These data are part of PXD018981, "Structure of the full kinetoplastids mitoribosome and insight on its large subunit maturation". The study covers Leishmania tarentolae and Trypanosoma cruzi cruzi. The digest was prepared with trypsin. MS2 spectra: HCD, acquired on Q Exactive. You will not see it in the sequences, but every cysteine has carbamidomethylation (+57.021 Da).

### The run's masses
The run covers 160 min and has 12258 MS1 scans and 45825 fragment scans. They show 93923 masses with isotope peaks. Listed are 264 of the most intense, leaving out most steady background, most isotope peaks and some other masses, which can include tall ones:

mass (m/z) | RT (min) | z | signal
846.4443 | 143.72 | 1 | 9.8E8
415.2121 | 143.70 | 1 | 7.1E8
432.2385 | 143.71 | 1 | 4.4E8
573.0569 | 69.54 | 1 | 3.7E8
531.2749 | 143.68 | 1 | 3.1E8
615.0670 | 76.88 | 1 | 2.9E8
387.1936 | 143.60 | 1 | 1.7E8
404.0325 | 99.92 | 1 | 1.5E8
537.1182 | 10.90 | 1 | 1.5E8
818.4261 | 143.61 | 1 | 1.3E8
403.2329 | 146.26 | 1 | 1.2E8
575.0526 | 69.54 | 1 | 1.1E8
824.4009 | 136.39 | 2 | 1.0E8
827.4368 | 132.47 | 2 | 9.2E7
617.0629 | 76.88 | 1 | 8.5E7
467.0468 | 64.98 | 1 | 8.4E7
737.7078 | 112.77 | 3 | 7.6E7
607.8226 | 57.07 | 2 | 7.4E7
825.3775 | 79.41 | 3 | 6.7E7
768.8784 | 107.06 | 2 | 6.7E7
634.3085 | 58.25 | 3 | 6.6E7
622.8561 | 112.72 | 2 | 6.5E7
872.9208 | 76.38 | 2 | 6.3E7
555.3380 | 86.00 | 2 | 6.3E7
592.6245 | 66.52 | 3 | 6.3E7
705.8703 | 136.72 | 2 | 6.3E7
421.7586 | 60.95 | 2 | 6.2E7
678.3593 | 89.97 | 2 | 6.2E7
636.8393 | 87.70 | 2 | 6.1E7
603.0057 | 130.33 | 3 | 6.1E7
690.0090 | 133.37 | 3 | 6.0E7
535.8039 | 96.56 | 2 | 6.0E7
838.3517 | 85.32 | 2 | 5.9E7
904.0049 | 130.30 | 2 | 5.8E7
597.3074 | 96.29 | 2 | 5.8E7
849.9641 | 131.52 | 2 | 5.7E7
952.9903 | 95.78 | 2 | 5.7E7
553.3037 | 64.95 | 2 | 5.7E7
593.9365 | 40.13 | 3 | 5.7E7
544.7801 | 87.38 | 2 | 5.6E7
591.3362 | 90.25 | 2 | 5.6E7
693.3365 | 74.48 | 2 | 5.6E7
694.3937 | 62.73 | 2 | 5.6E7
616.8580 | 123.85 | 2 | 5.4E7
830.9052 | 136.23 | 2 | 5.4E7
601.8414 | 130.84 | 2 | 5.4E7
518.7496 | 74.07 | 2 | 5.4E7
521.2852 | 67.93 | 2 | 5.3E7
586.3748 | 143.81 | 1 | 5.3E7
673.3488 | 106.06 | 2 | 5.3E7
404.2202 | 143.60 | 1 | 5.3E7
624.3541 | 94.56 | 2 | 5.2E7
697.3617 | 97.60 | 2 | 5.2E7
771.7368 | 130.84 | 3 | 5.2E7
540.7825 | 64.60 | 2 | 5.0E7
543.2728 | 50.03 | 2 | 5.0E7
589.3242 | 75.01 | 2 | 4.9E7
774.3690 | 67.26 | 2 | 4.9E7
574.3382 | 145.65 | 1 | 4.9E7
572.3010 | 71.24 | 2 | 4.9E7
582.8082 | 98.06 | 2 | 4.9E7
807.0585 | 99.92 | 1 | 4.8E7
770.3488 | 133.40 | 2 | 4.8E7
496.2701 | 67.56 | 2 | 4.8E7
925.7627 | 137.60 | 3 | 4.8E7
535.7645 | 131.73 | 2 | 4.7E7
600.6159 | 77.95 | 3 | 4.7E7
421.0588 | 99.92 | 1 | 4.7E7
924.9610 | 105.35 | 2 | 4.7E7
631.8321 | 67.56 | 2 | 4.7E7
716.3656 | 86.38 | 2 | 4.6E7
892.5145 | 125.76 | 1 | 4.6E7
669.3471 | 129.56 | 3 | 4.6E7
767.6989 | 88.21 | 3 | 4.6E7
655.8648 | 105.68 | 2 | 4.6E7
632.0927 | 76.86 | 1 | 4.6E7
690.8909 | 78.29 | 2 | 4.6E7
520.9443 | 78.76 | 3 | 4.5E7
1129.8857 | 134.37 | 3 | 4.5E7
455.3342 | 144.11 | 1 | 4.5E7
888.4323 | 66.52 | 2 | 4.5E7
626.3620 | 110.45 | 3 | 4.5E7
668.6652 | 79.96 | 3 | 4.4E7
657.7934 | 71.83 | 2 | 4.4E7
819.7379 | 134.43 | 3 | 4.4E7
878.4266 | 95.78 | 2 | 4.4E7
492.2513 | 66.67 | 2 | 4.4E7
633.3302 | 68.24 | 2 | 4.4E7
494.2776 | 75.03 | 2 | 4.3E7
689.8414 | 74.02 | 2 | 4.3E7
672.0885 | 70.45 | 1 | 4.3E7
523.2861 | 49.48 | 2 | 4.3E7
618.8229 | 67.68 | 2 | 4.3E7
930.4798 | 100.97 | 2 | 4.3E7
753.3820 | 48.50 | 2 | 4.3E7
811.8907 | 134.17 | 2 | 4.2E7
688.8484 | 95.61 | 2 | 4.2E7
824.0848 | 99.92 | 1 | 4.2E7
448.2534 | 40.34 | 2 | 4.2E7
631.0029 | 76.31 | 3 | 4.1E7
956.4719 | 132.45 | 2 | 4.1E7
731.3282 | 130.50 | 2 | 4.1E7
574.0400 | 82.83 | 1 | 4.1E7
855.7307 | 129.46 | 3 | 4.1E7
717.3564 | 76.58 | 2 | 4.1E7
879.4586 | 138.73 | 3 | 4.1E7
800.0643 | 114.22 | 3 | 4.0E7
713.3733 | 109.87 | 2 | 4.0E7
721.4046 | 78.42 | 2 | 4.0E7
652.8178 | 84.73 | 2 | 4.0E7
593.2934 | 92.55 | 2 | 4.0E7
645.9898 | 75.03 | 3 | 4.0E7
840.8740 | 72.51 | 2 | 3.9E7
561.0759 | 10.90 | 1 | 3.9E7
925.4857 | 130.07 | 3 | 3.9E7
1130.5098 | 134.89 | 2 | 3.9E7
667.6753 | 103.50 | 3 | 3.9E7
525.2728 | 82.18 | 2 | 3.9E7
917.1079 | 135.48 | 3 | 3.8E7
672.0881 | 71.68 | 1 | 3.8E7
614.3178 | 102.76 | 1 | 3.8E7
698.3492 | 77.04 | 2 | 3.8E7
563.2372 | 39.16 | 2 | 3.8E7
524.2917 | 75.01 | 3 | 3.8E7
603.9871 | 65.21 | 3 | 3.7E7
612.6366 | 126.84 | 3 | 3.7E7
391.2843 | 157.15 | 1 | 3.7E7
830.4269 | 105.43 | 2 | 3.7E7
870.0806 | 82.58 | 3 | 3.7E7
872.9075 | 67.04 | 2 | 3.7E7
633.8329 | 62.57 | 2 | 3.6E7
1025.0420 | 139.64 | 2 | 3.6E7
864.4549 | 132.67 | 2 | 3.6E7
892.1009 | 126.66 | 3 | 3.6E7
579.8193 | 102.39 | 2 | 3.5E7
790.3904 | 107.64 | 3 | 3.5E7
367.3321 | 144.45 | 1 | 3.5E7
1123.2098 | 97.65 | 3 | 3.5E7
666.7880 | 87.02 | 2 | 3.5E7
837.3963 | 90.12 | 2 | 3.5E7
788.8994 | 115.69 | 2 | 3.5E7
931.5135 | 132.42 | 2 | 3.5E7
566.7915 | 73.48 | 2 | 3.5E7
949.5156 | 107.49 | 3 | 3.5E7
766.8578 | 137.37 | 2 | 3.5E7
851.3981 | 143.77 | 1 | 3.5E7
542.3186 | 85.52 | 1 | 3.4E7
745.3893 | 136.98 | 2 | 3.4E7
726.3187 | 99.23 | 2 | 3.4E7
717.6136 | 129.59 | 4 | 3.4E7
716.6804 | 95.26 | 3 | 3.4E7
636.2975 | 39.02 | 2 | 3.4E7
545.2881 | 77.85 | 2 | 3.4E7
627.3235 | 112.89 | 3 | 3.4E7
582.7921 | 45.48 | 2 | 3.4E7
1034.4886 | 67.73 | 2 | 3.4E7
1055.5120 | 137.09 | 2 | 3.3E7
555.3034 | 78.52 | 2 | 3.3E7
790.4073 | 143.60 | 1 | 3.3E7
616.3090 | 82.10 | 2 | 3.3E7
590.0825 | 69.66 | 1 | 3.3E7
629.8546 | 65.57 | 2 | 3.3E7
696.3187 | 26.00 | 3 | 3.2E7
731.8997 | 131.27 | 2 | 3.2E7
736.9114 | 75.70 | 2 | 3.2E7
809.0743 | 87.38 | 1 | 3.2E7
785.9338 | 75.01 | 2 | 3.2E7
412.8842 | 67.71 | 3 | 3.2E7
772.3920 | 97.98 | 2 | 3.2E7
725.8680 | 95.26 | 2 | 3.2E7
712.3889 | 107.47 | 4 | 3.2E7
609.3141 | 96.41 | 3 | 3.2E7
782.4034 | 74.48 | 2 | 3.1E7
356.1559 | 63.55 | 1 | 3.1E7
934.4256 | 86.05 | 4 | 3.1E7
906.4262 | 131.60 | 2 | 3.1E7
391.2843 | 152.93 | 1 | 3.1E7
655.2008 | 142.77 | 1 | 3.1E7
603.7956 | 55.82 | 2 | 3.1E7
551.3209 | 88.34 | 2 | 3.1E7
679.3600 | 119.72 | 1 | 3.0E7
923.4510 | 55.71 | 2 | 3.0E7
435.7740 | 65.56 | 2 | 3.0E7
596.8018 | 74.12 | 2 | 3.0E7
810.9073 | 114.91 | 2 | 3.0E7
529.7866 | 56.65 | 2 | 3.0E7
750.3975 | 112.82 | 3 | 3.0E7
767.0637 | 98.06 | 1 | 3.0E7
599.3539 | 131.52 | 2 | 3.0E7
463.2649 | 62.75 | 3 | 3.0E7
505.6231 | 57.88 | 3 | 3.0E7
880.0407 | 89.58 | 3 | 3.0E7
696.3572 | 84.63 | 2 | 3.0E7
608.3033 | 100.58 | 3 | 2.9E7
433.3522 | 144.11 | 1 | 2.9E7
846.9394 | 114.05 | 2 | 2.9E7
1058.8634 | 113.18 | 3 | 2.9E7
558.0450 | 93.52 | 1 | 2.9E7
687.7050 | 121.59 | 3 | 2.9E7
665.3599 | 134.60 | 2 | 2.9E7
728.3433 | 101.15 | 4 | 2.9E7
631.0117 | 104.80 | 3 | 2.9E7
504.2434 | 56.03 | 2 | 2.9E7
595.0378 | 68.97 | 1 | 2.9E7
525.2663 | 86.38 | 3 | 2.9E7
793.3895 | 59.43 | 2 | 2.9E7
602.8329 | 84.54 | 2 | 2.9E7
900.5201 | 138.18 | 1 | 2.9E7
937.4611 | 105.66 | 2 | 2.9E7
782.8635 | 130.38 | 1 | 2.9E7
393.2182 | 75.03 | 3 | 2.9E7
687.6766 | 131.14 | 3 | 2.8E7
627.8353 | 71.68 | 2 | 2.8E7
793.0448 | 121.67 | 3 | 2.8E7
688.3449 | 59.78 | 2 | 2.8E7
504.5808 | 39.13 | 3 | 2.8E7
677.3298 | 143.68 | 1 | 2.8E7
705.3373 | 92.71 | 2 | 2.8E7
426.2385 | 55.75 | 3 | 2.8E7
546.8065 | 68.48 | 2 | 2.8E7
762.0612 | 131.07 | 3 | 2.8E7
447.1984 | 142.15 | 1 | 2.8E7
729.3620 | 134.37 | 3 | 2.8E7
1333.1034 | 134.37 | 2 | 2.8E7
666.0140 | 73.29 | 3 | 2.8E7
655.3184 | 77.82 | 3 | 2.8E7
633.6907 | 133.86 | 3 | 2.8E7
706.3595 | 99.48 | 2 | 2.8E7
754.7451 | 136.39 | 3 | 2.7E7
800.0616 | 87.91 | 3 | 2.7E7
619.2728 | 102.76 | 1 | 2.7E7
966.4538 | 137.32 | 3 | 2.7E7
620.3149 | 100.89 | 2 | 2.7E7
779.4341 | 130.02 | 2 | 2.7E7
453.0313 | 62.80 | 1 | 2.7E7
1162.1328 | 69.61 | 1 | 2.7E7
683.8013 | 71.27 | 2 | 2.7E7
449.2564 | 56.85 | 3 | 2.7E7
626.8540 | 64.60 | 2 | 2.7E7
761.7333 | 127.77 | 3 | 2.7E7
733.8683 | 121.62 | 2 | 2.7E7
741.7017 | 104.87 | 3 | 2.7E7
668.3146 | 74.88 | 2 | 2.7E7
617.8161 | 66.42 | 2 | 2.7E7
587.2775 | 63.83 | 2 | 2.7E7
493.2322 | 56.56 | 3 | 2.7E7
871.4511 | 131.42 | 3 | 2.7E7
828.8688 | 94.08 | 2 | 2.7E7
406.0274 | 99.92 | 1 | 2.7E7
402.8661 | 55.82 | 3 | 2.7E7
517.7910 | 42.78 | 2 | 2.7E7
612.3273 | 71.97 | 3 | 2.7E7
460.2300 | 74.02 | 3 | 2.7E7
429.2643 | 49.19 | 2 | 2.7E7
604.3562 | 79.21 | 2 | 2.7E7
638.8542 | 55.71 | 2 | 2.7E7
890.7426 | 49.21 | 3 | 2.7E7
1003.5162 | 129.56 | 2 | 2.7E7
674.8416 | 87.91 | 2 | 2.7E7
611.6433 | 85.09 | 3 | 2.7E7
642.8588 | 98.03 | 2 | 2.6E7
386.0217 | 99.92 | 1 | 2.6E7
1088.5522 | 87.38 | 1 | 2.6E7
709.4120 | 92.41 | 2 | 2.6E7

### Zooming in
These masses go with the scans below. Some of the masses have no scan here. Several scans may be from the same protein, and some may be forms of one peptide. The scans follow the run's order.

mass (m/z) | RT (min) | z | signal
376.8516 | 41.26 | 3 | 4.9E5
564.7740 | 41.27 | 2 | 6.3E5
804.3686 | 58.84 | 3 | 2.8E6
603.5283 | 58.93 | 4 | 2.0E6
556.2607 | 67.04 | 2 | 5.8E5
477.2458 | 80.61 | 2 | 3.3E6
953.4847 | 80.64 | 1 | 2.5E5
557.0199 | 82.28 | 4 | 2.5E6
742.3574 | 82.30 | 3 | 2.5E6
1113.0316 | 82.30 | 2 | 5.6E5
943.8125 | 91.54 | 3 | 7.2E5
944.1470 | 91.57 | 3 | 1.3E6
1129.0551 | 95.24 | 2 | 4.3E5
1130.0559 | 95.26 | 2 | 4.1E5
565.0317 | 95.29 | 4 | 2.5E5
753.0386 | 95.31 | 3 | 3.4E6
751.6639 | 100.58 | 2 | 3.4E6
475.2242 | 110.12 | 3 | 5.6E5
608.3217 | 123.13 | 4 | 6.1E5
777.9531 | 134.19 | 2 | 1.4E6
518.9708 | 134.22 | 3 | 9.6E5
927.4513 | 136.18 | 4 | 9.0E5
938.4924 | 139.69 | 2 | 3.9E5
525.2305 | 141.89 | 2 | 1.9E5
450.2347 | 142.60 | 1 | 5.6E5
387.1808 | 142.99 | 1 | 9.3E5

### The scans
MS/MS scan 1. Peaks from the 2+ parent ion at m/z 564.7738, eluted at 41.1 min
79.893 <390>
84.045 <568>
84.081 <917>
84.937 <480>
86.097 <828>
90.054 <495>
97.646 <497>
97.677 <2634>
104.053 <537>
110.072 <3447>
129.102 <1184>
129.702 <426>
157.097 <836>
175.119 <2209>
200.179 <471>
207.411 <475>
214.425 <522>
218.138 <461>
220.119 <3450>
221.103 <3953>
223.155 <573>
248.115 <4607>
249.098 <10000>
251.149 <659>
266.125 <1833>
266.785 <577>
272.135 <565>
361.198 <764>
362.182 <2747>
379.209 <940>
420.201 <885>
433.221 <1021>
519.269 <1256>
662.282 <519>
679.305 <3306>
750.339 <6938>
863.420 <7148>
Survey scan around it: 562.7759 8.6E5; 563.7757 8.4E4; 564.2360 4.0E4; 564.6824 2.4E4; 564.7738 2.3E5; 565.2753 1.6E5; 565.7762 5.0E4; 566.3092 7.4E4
Suggested sequence: QHLACVMNR, 99%
Ion assignments:
- b2-NH3, 249.098
- y7, 863.420
- y6, 750.339
- b2-H2O, 248.115
- imm. H, 110.072
- y5, 679.305
- b3-NH3, 362.182
- y1, 175.119
- b2, 266.125
- y4, 519.269
- b4-NH3, 433.221
- b3, 379.209
- y3, 420.201
- imm. L/I, 86.097
- b3-H2O, 361.198
- int(HL), 251.149
- int(HL-CO), 223.155
- imm. Q-NH3, 84.045
- y2-NH3, 272.135
- imm. M, 104.053
- y5-NH3, 662.282

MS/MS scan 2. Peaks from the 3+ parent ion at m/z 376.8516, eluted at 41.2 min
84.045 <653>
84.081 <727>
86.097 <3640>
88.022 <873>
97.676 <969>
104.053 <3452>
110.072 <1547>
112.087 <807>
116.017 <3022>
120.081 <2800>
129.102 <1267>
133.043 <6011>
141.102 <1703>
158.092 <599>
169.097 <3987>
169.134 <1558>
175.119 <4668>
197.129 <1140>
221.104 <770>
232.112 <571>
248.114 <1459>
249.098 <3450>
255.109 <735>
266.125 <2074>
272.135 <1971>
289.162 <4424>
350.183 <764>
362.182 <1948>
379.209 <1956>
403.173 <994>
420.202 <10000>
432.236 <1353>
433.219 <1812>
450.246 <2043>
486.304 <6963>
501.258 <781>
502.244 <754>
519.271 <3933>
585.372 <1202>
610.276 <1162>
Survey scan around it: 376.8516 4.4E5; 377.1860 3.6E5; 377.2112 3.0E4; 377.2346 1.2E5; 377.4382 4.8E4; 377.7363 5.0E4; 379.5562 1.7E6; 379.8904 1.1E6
The same neutral mass as scan 1, at another charge and at about the same time. The peaks in common include scan 1's b2, b3, y1, y3 and y4.
Suggested sequence: QHLACVMNR, 99%
Ion assignments:
- y3, 420.202
- imm. C(cam), 133.043
- y1, 175.119
- y2, 289.162
- y4, 519.271
- imm. L/I, 86.097
- imm. M, 104.053
- b2-NH3, 249.098
- b2, 266.125
- b4, 450.246
- y2-NH3, 272.135
- b3, 379.209
- b3-NH3, 362.182
- b4-NH3, 433.219
- imm. H, 110.072
- b2-H2O, 248.114
- b4-H2O, 432.236
- b5, 610.276
- y3-NH3, 403.173
- imm. R-NH3, 112.087
- y4-H2O, 501.258
- y4-NH3, 502.244
- imm. Q-NH3, 84.045
- y1-NH3, 158.092

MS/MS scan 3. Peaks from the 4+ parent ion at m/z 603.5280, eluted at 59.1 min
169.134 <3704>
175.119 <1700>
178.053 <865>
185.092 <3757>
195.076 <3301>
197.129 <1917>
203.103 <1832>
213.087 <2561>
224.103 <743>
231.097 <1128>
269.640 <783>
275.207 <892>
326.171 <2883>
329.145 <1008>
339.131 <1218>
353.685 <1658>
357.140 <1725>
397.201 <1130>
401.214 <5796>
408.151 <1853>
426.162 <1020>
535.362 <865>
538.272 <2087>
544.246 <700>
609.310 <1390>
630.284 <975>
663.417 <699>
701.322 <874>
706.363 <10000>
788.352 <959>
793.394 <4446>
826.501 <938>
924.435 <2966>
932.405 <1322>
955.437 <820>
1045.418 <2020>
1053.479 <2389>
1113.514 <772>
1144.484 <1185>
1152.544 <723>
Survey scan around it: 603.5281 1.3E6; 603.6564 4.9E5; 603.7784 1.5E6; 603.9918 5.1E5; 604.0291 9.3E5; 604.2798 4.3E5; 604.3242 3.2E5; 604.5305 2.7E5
Suggested sequence: ETGSSASGDRDVPVEMSPAHPER, 90%
Ion assignments:
- y6, 706.363
- y3, 401.214
- y7, 793.394
- int(SP), 185.092
- int(VP-CO), 169.134
- y8, 924.435
- int(PVE), 326.171
- b2-H2O, 213.087
- y9, 1053.479
- y4, 538.272
- b11-H2O, 1045.418
- int(VP), 197.129
- a2, 203.103
- b4-H2O, 357.140
- y1, 175.119
- y6(2+), 353.685
- y5, 609.310
- b12-H2O, 1144.484
- y7(2+), 397.201
- b2, 231.097
- b13(2+), 630.284
- y4(2+), 269.640
- y10, 1152.544
- int(PVEMS), 544.246

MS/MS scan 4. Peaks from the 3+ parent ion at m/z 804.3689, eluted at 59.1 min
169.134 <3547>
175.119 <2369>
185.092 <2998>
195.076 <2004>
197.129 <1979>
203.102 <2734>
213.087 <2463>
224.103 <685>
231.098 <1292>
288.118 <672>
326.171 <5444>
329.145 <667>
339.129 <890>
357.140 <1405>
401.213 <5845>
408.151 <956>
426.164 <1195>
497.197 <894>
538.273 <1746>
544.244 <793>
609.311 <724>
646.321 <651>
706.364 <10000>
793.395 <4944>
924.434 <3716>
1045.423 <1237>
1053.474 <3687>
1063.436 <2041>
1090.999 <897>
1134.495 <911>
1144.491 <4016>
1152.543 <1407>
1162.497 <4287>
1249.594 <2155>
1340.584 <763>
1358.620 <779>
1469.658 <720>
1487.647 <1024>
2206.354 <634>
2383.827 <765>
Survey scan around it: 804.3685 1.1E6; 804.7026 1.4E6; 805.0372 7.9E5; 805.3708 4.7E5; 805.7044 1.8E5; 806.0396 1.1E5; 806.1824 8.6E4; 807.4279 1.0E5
Same neutral mass as scan 3, at another charge and at about the same time. The peaks in common include scan 3's y3, y4, y5, y6, y7, y8, y9 and y10.
Suggested sequence: ETGSSASGDRDVPVEMSPAHPER, 99%
Ion assignments:
- y6, 706.364
- y3, 401.213
- int(PVE), 326.171
- y7, 793.395
- b12, 1162.497
- b12-H2O, 1144.491
- y8, 924.434
- y9, 1053.474
- int(VP-CO), 169.134
- int(SP), 185.092
- a2, 203.102
- b2-H2O, 213.087
- y1, 175.119
- y11, 1249.594
- b11, 1063.436
- int(VP), 197.129
- y4, 538.273
- y10, 1152.543
- b4-H2O, 357.140
- b2, 231.098
- b11-H2O, 1045.423
- b15, 1487.647
- a12, 1134.495
- y21(2+), 1090.999
- int(PVEMS), 544.244
- b14, 1358.620
- y5, 609.311
- b15-H2O, 1469.658
- b3, 288.118

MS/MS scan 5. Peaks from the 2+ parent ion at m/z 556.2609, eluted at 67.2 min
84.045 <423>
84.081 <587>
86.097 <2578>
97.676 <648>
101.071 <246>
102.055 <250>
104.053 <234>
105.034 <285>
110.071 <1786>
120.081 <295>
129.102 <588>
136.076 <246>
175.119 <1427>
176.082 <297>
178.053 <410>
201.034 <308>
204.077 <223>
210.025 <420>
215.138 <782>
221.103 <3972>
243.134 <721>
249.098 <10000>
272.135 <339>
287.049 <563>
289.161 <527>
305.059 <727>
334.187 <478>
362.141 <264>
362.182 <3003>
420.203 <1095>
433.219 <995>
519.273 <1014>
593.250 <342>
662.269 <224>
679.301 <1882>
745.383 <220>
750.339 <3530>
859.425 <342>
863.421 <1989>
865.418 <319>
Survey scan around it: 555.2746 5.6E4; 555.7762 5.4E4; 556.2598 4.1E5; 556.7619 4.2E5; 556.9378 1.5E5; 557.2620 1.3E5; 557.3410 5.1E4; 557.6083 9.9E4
Against scan 2, this peptide measures about 17.03 Da lighter. Recurring here: that scan's y1, y2, y3 and y4. Moved by the same mass: that scan's b2 to 249.098, b3 to 362.182, b4 to 433.219, b5 to 593.250.
Suggested sequence: (-17.03)-QHLACVMNR, 99%
Ion assignments:
- b2, 249.098
- a2, 221.103
- y6, 750.339
- b3, 362.182
- imm. L/I, 86.097
- y7, 863.421
- y5, 679.301
- imm. H, 110.071
- y1, 175.119
- y3, 420.203
- y4, 519.273
- b4, 433.219
- y2, 289.161
- a3, 334.187
- a1, 84.045
- b5, 593.250
- y2-NH3, 272.135
- imm. Q, 101.071
- imm. M, 104.053
- y5-NH3, 662.269

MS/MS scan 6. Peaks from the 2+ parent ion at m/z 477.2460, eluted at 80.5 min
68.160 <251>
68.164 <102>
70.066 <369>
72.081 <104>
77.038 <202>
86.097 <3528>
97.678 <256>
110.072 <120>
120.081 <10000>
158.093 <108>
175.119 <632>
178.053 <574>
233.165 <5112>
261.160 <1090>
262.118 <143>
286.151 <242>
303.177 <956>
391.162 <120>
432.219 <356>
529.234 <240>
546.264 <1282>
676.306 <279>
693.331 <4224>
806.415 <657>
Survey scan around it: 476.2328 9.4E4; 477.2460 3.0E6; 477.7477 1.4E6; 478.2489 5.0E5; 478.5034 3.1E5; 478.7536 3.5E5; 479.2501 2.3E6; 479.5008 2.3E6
Suggested sequence: FLFNEQR, 99%
Ion assignments:
- imm. F, 120.081
- a2, 233.165
- y5, 693.331
- imm. L/I, 86.097
- y4, 546.264
- b2, 261.160
- y2, 303.177
- y6, 806.415
- y1, 175.119
- y3, 432.219
- y5-NH3, 676.306
- y2-NH3, 286.151
- y4-NH3, 529.234
- int(FN), 262.118
- int(FNE), 391.162
- y1-NH3, 158.093

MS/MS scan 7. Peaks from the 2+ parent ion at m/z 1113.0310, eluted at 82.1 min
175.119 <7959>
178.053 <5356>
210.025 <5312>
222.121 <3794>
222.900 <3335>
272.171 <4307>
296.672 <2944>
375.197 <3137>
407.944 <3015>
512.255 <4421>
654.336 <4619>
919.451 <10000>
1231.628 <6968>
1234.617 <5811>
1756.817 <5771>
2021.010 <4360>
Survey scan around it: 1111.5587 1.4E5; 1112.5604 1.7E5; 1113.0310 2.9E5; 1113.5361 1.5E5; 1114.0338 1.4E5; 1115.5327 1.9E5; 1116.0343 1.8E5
Suggested sequence: GESPVGSYDVTTLGAHAAHAER, 90%
Ion assignments:
- y9, 919.451
- y1, 175.119
- y12, 1234.617
- y6, 654.336
- y4, 512.255
- y20-H2O, 2021.010
- y3, 375.197

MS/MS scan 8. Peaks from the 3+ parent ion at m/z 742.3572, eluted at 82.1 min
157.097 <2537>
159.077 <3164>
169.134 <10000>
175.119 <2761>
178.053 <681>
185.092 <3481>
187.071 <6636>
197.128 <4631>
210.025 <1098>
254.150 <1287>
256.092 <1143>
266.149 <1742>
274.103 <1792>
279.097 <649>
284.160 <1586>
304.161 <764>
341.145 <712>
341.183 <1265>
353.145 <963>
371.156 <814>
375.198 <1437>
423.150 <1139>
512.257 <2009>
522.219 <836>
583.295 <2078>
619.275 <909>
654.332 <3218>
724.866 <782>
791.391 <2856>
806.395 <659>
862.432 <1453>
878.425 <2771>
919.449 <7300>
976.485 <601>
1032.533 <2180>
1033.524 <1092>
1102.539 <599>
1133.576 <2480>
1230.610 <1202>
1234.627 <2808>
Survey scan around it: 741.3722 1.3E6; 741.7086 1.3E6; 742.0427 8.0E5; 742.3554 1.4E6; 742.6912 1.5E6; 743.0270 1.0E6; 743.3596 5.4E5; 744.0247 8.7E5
The same neutral mass as scan 7, in a different charge state and at about the same time. The peaks in common include scan 7's y1, y3, y4, y6, y9 and y12.
Suggested sequence: GESPVGSYDVTTLGAHAAHAER, 99%
Ion assignments:
- int(PV-CO), 169.134
- y9, 919.449
- b2, 187.071
- int(PV), 197.128
- int(SP), 185.092
- y6, 654.332
- a2, 159.077
- y7, 791.391
- y12, 1234.627
- y17(2+), 878.425
- y1, 175.119
- int(VG), 157.097
- y11, 1133.576
- y10, 1032.533
- y5, 583.295
- y4, 512.257
- b3, 274.103
- int(SPV-H2O), 266.149
- int(SPV), 284.160
- y8, 862.432
- y3, 375.198
- int(PVG), 254.150
- int(SPVG), 341.183
- b3-H2O, 256.092
- int(GSYD), 423.150
- b4-H2O, 353.145
- int(PVGSYD), 619.275
- b4, 371.156
- y14(2+), 724.866
- y2, 304.161
- y15(2+), 806.395
- int(YD), 279.097
- y19(2+), 976.485

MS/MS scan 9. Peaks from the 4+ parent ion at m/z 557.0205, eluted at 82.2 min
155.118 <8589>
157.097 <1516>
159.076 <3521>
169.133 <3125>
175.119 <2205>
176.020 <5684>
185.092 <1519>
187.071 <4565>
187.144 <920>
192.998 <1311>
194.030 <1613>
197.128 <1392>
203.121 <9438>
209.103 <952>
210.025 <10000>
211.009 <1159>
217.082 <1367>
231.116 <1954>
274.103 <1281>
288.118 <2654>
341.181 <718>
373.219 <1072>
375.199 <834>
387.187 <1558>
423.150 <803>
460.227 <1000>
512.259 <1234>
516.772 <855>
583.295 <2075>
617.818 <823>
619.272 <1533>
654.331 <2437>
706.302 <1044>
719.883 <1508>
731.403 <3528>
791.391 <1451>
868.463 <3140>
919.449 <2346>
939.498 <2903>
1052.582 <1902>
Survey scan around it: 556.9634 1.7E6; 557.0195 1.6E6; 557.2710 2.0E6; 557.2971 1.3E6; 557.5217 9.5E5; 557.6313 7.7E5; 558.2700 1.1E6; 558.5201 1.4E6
The same neutral mass as scan 8, at another charge and at about the same time. Shared peaks include scan 8's b3, y1, y3, y4, y5, y6, y7 and y9.
Suggested sequence: GESPVGSYDVTTLGAHAAHAER, 99%
Ion assignments:
- b2, 187.071
- a2, 159.076
- y6, 654.331
- y9, 919.449
- y1, 175.119
- y5, 583.295
- int(PVGSYD), 619.272
- y7, 791.391
- b3, 274.103
- y4, 512.259
- y9(2+), 460.227
- y10(2+), 516.772
- y3, 375.199
- y12(2+), 617.818
- int(GSYD), 423.150
- int(SPVG), 341.181

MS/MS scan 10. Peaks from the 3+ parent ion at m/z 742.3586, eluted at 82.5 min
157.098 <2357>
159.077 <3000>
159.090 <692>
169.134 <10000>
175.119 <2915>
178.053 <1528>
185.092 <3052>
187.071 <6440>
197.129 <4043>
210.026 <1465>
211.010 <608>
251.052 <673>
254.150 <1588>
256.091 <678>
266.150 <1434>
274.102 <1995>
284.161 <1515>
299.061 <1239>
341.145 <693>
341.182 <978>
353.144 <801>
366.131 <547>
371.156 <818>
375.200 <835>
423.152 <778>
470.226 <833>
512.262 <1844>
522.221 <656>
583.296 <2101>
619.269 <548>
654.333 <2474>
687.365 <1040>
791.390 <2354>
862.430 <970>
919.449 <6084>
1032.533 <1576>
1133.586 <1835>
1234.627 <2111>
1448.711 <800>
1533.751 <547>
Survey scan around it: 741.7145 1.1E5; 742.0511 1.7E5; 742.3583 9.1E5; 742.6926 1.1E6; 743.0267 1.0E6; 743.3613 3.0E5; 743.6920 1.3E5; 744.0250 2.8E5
Same neutral mass as scan 9, at another charge and at about the same time. The peaks in common include that scan's b3, y1, y3, y4, y5, y6, y7 and y9.
Suggested sequence: GESPVGSYDVTTLGAHAAHAER, 99%
Ion assignments:
- int(PV-CO), 169.134
- b2, 187.071
- y9, 919.449
- int(PV), 197.129
- int(SP), 185.092
- a2, 159.077
- y1, 175.119
- y6, 654.333
- int(VG), 157.098
- y7, 791.390
- y12, 1234.627
- y5, 583.296
- b3, 274.102
- y4, 512.262
- y11, 1133.586
- int(PVG), 254.150
- y10, 1032.533
- int(SPV), 284.161
- int(SPV-H2O), 266.150
- int(SPVG), 341.182
- y8, 862.430
- y3, 375.200
- b5, 470.226
- b4, 371.156
- b4-H2O, 353.144
- y14, 1448.711
- int(GSYD), 423.152
- b3-H2O, 256.091
- int(PVGSYD), 619.269
- int(SYD), 366.131

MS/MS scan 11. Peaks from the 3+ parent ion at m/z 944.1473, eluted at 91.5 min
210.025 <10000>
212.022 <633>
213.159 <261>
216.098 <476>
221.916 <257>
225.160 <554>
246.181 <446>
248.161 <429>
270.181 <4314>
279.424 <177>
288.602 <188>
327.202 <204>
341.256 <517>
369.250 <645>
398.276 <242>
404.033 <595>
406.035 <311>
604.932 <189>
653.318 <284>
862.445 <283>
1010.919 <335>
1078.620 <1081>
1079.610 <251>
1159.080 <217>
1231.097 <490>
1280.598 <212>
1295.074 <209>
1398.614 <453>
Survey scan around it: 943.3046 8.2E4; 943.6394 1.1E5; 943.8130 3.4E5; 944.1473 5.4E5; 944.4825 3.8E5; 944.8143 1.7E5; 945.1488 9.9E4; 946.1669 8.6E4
Suggested sequence: GVLVGSGGEAGDRVPLSSDVDETTREVK with an M+1 precursor, 60%
Ion assignments:
- b3, 270.181
- b4, 369.250
- a4, 341.256
- y24(2+), 1231.097
- y2, 246.181

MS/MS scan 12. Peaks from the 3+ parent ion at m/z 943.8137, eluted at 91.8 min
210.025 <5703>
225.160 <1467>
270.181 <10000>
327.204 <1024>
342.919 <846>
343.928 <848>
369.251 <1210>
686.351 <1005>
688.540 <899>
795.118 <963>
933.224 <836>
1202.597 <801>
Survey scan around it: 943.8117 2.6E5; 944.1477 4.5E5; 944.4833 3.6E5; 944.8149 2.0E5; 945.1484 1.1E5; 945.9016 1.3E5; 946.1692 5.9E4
Suggested sequence: GVLVGSGGEAGDRVPLSSDVDETTREVK, 60%
Ion assignments:
- b3, 270.181
- b4, 369.251
- y23(2+), 1202.597

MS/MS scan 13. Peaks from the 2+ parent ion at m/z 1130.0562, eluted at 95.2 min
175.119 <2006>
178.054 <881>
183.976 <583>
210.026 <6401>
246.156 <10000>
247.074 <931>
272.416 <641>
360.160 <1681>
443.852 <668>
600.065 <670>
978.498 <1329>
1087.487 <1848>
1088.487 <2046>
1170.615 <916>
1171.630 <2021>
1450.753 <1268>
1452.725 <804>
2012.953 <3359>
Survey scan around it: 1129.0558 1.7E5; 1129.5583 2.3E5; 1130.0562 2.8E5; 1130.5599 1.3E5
Suggested sequence: LMREEAGAGGDALVAAAAGGAGDAR with an M+2 precursor, 60%
Ion assignments:
- y2, 246.156
- y23, 2012.953
- b11 isotope, 1088.487
- y1, 175.119
- b11, 1087.487
- y14, 1170.615
- y18-H2O, 1452.725

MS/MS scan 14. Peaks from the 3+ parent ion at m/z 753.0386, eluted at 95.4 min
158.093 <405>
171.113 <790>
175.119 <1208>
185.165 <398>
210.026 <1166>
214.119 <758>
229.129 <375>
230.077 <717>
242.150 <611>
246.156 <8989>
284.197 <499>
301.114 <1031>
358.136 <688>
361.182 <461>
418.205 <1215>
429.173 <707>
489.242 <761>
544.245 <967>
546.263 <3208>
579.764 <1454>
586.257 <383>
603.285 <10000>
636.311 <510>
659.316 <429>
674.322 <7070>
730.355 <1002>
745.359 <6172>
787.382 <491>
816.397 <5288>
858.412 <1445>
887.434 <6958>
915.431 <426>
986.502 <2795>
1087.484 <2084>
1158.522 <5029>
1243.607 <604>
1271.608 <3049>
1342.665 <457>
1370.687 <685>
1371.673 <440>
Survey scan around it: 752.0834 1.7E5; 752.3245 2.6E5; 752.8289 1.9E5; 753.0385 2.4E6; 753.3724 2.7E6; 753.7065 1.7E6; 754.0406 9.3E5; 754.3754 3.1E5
Suggested sequence: LMREEAGAGGDALVAAAAGGAGDAR, 99%
Ion assignments:
- y7, 603.285
- y2, 246.156
- y8, 674.322
- y11, 887.434
- y9, 745.359
- y10, 816.397
- b12, 1158.522
- y6, 546.263
- b13, 1271.608
- y12, 986.502
- b11, 1087.484
- b12(2+), 579.764
- b8, 858.412
- y4, 418.205
- y1, 175.119
- int(AGGD), 301.114
- b6, 730.355
- b11(2+), 544.245
- int(VA), 171.113
- y5, 489.242
- int(AAA), 214.119
- int(GGD), 230.077
- int(VAA), 242.150
- a13, 1243.607
- b13(2+), 636.311
- int(ALV), 284.197
- b7, 787.382
- y3, 361.182
- y16, 1342.665
- b5, 659.316
- b9, 915.431
- y1-NH3, 158.093
- y7-NH3, 586.257
- y2-NH3, 229.129

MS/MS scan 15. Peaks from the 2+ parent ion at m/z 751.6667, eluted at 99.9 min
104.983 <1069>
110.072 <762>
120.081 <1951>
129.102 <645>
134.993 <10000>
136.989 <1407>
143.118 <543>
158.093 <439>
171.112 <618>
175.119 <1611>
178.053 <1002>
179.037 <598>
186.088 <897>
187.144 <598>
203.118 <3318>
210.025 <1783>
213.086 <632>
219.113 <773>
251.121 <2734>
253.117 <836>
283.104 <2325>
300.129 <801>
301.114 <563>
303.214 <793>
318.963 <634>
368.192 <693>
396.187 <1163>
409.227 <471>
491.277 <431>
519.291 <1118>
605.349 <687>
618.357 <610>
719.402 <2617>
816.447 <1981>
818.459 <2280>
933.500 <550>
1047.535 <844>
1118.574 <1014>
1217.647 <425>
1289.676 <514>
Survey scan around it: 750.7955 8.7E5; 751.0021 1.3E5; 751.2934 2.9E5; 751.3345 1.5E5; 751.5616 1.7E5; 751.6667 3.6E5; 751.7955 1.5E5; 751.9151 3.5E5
Suggested sequence: not identified

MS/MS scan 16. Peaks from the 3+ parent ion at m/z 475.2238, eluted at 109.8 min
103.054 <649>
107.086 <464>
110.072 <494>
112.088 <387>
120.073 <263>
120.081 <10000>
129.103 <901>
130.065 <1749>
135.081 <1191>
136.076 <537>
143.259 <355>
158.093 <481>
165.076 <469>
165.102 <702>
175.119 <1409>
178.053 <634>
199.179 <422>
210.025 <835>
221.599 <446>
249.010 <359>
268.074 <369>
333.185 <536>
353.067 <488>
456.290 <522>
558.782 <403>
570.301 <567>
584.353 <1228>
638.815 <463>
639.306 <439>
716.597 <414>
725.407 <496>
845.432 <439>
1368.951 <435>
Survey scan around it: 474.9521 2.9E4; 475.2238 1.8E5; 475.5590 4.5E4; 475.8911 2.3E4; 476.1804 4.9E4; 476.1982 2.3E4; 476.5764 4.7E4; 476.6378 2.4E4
Suggested sequence: FCDRFQTFFR, 90%
Ion assignments:
- imm. F, 120.081
- y1, 175.119
- y4, 570.301
- y1-NH3, 158.093
- y6, 845.432
- y8(2+), 558.782
- imm. R-NH3, 112.088

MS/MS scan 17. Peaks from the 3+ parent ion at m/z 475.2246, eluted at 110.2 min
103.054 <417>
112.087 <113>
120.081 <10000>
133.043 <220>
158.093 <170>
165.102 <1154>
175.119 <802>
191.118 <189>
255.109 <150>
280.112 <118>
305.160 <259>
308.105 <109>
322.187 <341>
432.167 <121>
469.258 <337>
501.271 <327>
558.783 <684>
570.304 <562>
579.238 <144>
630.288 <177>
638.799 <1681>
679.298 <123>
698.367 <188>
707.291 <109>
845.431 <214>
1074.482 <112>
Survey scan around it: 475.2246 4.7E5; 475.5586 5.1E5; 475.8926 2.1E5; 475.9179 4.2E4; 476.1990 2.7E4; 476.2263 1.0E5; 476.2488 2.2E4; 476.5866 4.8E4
Same precursor as scan 16 and at about the same time. Recurring here: scan 16's y1, y4, y6 and y8(2+).
Suggested sequence: FCDRFQTFFR, 99%
Ion assignments:
- imm. F, 120.081
- y9(2+), 638.799
- y1, 175.119
- y8(2+), 558.783
- y4, 570.304
- y2, 322.187
- y3, 469.258
- y7(2+), 501.271
- y2-NH3, 305.160
- imm. C(cam), 133.043
- y6, 845.431
- y5, 698.367
- y9-NH3(2+), 630.288
- y1-NH3, 158.093
- b4, 579.238
- int(CDR), 432.167
- a2, 280.112
- imm. R-NH3, 112.087
- b2, 308.105

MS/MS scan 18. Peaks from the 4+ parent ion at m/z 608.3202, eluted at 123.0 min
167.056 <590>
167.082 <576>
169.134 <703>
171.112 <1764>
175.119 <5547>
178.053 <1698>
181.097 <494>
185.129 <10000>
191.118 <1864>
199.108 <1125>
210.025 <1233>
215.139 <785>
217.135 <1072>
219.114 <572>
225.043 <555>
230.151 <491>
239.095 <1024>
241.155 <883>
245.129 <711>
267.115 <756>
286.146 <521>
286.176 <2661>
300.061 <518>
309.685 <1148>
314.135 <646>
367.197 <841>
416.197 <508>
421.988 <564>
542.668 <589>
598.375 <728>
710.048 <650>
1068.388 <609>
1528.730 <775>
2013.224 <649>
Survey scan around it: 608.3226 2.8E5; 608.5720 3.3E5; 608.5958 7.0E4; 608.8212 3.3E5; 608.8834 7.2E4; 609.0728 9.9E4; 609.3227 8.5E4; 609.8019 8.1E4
Suggested sequence: no peptide assigned

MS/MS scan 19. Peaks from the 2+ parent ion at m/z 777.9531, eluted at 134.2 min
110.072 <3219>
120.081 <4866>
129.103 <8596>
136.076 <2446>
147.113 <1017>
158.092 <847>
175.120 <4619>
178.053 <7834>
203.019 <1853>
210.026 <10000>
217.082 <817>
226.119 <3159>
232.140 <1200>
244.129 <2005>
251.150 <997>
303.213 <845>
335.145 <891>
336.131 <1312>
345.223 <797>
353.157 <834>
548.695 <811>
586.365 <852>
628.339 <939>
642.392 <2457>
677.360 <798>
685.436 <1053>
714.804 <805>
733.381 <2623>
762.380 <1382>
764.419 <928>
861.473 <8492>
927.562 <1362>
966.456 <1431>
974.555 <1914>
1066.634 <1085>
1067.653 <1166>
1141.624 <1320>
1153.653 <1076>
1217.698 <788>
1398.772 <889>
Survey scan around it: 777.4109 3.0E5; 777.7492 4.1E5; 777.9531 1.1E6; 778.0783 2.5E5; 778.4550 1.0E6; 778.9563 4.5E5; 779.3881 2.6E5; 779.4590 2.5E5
Suggested sequence: VGDTVREIVQLLGR, 99%
Ion assignments:
- a2, 129.103
- y1, 175.120
- y11(2+), 642.392
- a3, 244.129
- y8, 927.562
- y2, 232.140
- y9-NH3, 1066.634
- y6, 685.436
- b6, 628.339
- y5, 586.365
- y1-NH3, 158.092
- y3, 345.223
Apparently also in the isolation window: QSHLLNCFIDKLPFWQRK, charge 3, m/z 777.41; its peaks: y1 147.113, y2 303.213, b3 353.157, y5 764.419, y6 861.473, y7 974.555

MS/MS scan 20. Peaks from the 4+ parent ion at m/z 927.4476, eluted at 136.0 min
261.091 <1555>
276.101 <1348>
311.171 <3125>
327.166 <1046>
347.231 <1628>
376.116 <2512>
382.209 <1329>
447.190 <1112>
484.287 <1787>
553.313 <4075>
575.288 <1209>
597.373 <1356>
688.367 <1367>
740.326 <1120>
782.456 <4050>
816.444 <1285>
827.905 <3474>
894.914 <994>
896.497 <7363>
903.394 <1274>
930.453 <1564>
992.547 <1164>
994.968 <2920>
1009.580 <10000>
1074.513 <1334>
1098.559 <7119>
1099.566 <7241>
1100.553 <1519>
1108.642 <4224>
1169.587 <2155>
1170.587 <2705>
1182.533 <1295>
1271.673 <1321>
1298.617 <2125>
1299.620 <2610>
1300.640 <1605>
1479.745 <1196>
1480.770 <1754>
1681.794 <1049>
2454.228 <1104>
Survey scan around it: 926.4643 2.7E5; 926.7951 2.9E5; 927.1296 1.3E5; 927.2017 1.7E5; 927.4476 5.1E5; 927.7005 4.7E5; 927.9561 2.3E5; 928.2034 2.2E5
Suggested sequence: SLMDKIAAEDYHELTAAEMEDAYVLNGQLHTVK with an M+1 precursor, 90%
Ion assignments:
- y9, 1009.580
- y8, 896.497
- y10, 1108.642
- y7, 782.456
- b18(2+), 994.968
- int(MED), 376.116
- y4, 484.287
- y3, 347.231
- b17(2+), 930.453
- int(EM), 261.091
- b6, 688.367
- y5, 597.373
- b10, 1074.513
- b21(2+), 1182.533
- b5, 575.288
- y9-NH3, 992.547
- b4, 447.190
- b16(2+), 894.914

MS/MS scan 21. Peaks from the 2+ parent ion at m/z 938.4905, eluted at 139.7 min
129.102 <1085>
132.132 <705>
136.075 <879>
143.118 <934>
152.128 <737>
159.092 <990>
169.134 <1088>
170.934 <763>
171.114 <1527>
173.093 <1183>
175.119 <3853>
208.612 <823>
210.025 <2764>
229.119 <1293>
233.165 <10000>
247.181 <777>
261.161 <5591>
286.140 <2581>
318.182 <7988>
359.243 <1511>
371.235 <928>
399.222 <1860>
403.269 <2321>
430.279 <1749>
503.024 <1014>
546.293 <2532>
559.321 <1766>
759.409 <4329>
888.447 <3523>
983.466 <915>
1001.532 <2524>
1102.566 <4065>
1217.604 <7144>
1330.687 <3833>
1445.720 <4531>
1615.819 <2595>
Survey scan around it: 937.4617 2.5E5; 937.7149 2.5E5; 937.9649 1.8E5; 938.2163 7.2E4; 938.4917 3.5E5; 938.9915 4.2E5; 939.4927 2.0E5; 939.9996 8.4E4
Suggested sequence: FLGLDLDTLEAEEAALR, 99%
Ion assignments:
- a2, 233.165
- b3, 318.182
- y11, 1217.604
- b2, 261.161
- y13, 1445.720
- y7, 759.409
- y10, 1102.566
- y1, 175.119
- y12, 1330.687
- y8, 888.447
- y15, 1615.819
- int(GLD), 286.140
- b5, 546.293
- y9, 1001.532
- int(LGLD), 399.222
- y5, 559.321
- y4, 430.279
- int(LG), 171.114
- y3, 359.243
- int(LD), 229.119
- int(LG-CO), 143.118

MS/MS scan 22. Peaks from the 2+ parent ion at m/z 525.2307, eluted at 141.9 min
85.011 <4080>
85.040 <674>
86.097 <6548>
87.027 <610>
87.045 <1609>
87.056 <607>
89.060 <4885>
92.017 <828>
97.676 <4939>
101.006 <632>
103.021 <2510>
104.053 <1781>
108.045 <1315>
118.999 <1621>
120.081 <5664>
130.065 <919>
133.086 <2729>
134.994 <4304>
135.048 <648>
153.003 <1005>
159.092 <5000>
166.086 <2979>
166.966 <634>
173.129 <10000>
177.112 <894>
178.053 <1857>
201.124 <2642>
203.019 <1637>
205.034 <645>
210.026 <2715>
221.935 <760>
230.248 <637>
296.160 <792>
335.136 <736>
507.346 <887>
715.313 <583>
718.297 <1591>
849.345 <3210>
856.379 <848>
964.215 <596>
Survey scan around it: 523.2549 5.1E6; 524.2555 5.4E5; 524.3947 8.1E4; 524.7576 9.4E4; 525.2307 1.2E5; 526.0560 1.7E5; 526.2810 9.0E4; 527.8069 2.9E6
Suggested sequence: LSCFYM(+15.99)GR, 60%
Ion assignments:
- a2, 173.129
- imm. L/I, 86.097
- imm. F, 120.081
- y6, 849.345
- b2, 201.124
- imm. M, 104.053

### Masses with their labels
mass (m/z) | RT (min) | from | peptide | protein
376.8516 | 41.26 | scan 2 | QHLACVMNR | Uncharacterized protein (A0A640KKM9)
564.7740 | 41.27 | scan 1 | QHLACVMNR | Uncharacterized protein (A0A640KKM9)
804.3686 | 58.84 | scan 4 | ETGSSASGDRDVPVEMSPAHPER | Uncharacterized protein (A0A640KKM9)
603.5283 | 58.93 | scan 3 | ETGSSASGDRDVPVEMSPAHPER | Uncharacterized protein (A0A640KKM9)
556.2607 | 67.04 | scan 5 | (-17.03)-QHLACVMNR | Uncharacterized protein (A0A640KKM9)
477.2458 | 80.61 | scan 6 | FLFNEQR | Uncharacterized protein (A0A640KKM9)
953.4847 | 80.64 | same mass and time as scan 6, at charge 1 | FLFNEQR | Uncharacterized protein (A0A640KKM9)
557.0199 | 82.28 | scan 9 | GESPVGSYDVTTLGAHAAHAER | Uncharacterized protein (A0A640KKM9)
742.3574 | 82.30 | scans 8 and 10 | GESPVGSYDVTTLGAHAAHAER | Uncharacterized protein (A0A640KKM9)
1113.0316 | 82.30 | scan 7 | GESPVGSYDVTTLGAHAAHAER | Uncharacterized protein (A0A640KKM9)
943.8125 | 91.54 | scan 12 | GVLVGSGGEAGDRVPLSSDVDETTREVK (uncertain) | Uncharacterized protein (A0A640KKM9), if the peptide is right
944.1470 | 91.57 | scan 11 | GVLVGSGGEAGDRVPLSSDVDETTREVK with an M+1 precursor (uncertain) | Uncharacterized protein (A0A640KKM9), if the peptide is right
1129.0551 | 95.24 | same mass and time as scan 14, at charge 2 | LMREEAGAGGDALVAAAAGGAGDAR | Uncharacterized protein (A0A640KKM9)
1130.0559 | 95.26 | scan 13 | LMREEAGAGGDALVAAAAGGAGDAR with an M+2 precursor (uncertain) | Uncharacterized protein (A0A640KKM9), if the peptide is right
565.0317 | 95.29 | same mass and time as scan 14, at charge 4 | LMREEAGAGGDALVAAAAGGAGDAR | Uncharacterized protein (A0A640KKM9)
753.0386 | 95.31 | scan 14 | LMREEAGAGGDALVAAAAGGAGDAR | Uncharacterized protein (A0A640KKM9)
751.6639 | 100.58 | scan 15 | no label | -
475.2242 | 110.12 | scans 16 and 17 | FCDRFQTFFR | Uncharacterized protein (A0A640KKM9)
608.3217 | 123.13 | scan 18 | no label | -
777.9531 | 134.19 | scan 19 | VGDTVREIVQLLGR | Uncharacterized protein (A0A640KKM9)
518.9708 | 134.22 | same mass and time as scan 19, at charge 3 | VGDTVREIVQLLGR | Uncharacterized protein (A0A640KKM9)
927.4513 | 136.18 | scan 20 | SLMDKIAAEDYHELTAAEMEDAYVLNGQLHTVK with an M+1 precursor | Uncharacterized protein (A0A640KKM9)
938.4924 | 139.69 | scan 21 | FLGLDLDTLEAEEAALR | Uncharacterized protein (A0A640KKM9)
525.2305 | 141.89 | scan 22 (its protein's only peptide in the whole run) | LSCFYM(+15.99)GR (uncertain) | Uncharacterized protein (A0A640KR49), if the peptide is right (rests on one peptide)
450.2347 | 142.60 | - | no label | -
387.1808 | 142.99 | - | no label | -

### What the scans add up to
- Scans 1, 2, 3, 4, 5, 6, 7, 8, 9, 10, 14, 16, 17, 19, 20 and 21: 9 peptides of Uncharacterized protein (LtaPh_2716400, A0A640KKM9). These scans cover residues 97-105, 140-146, 149-158, 204-220, 233-257, 333-354, 359-391 and 397-433 of its 435 residues. Scans 11, 12 and 13 may belong here too.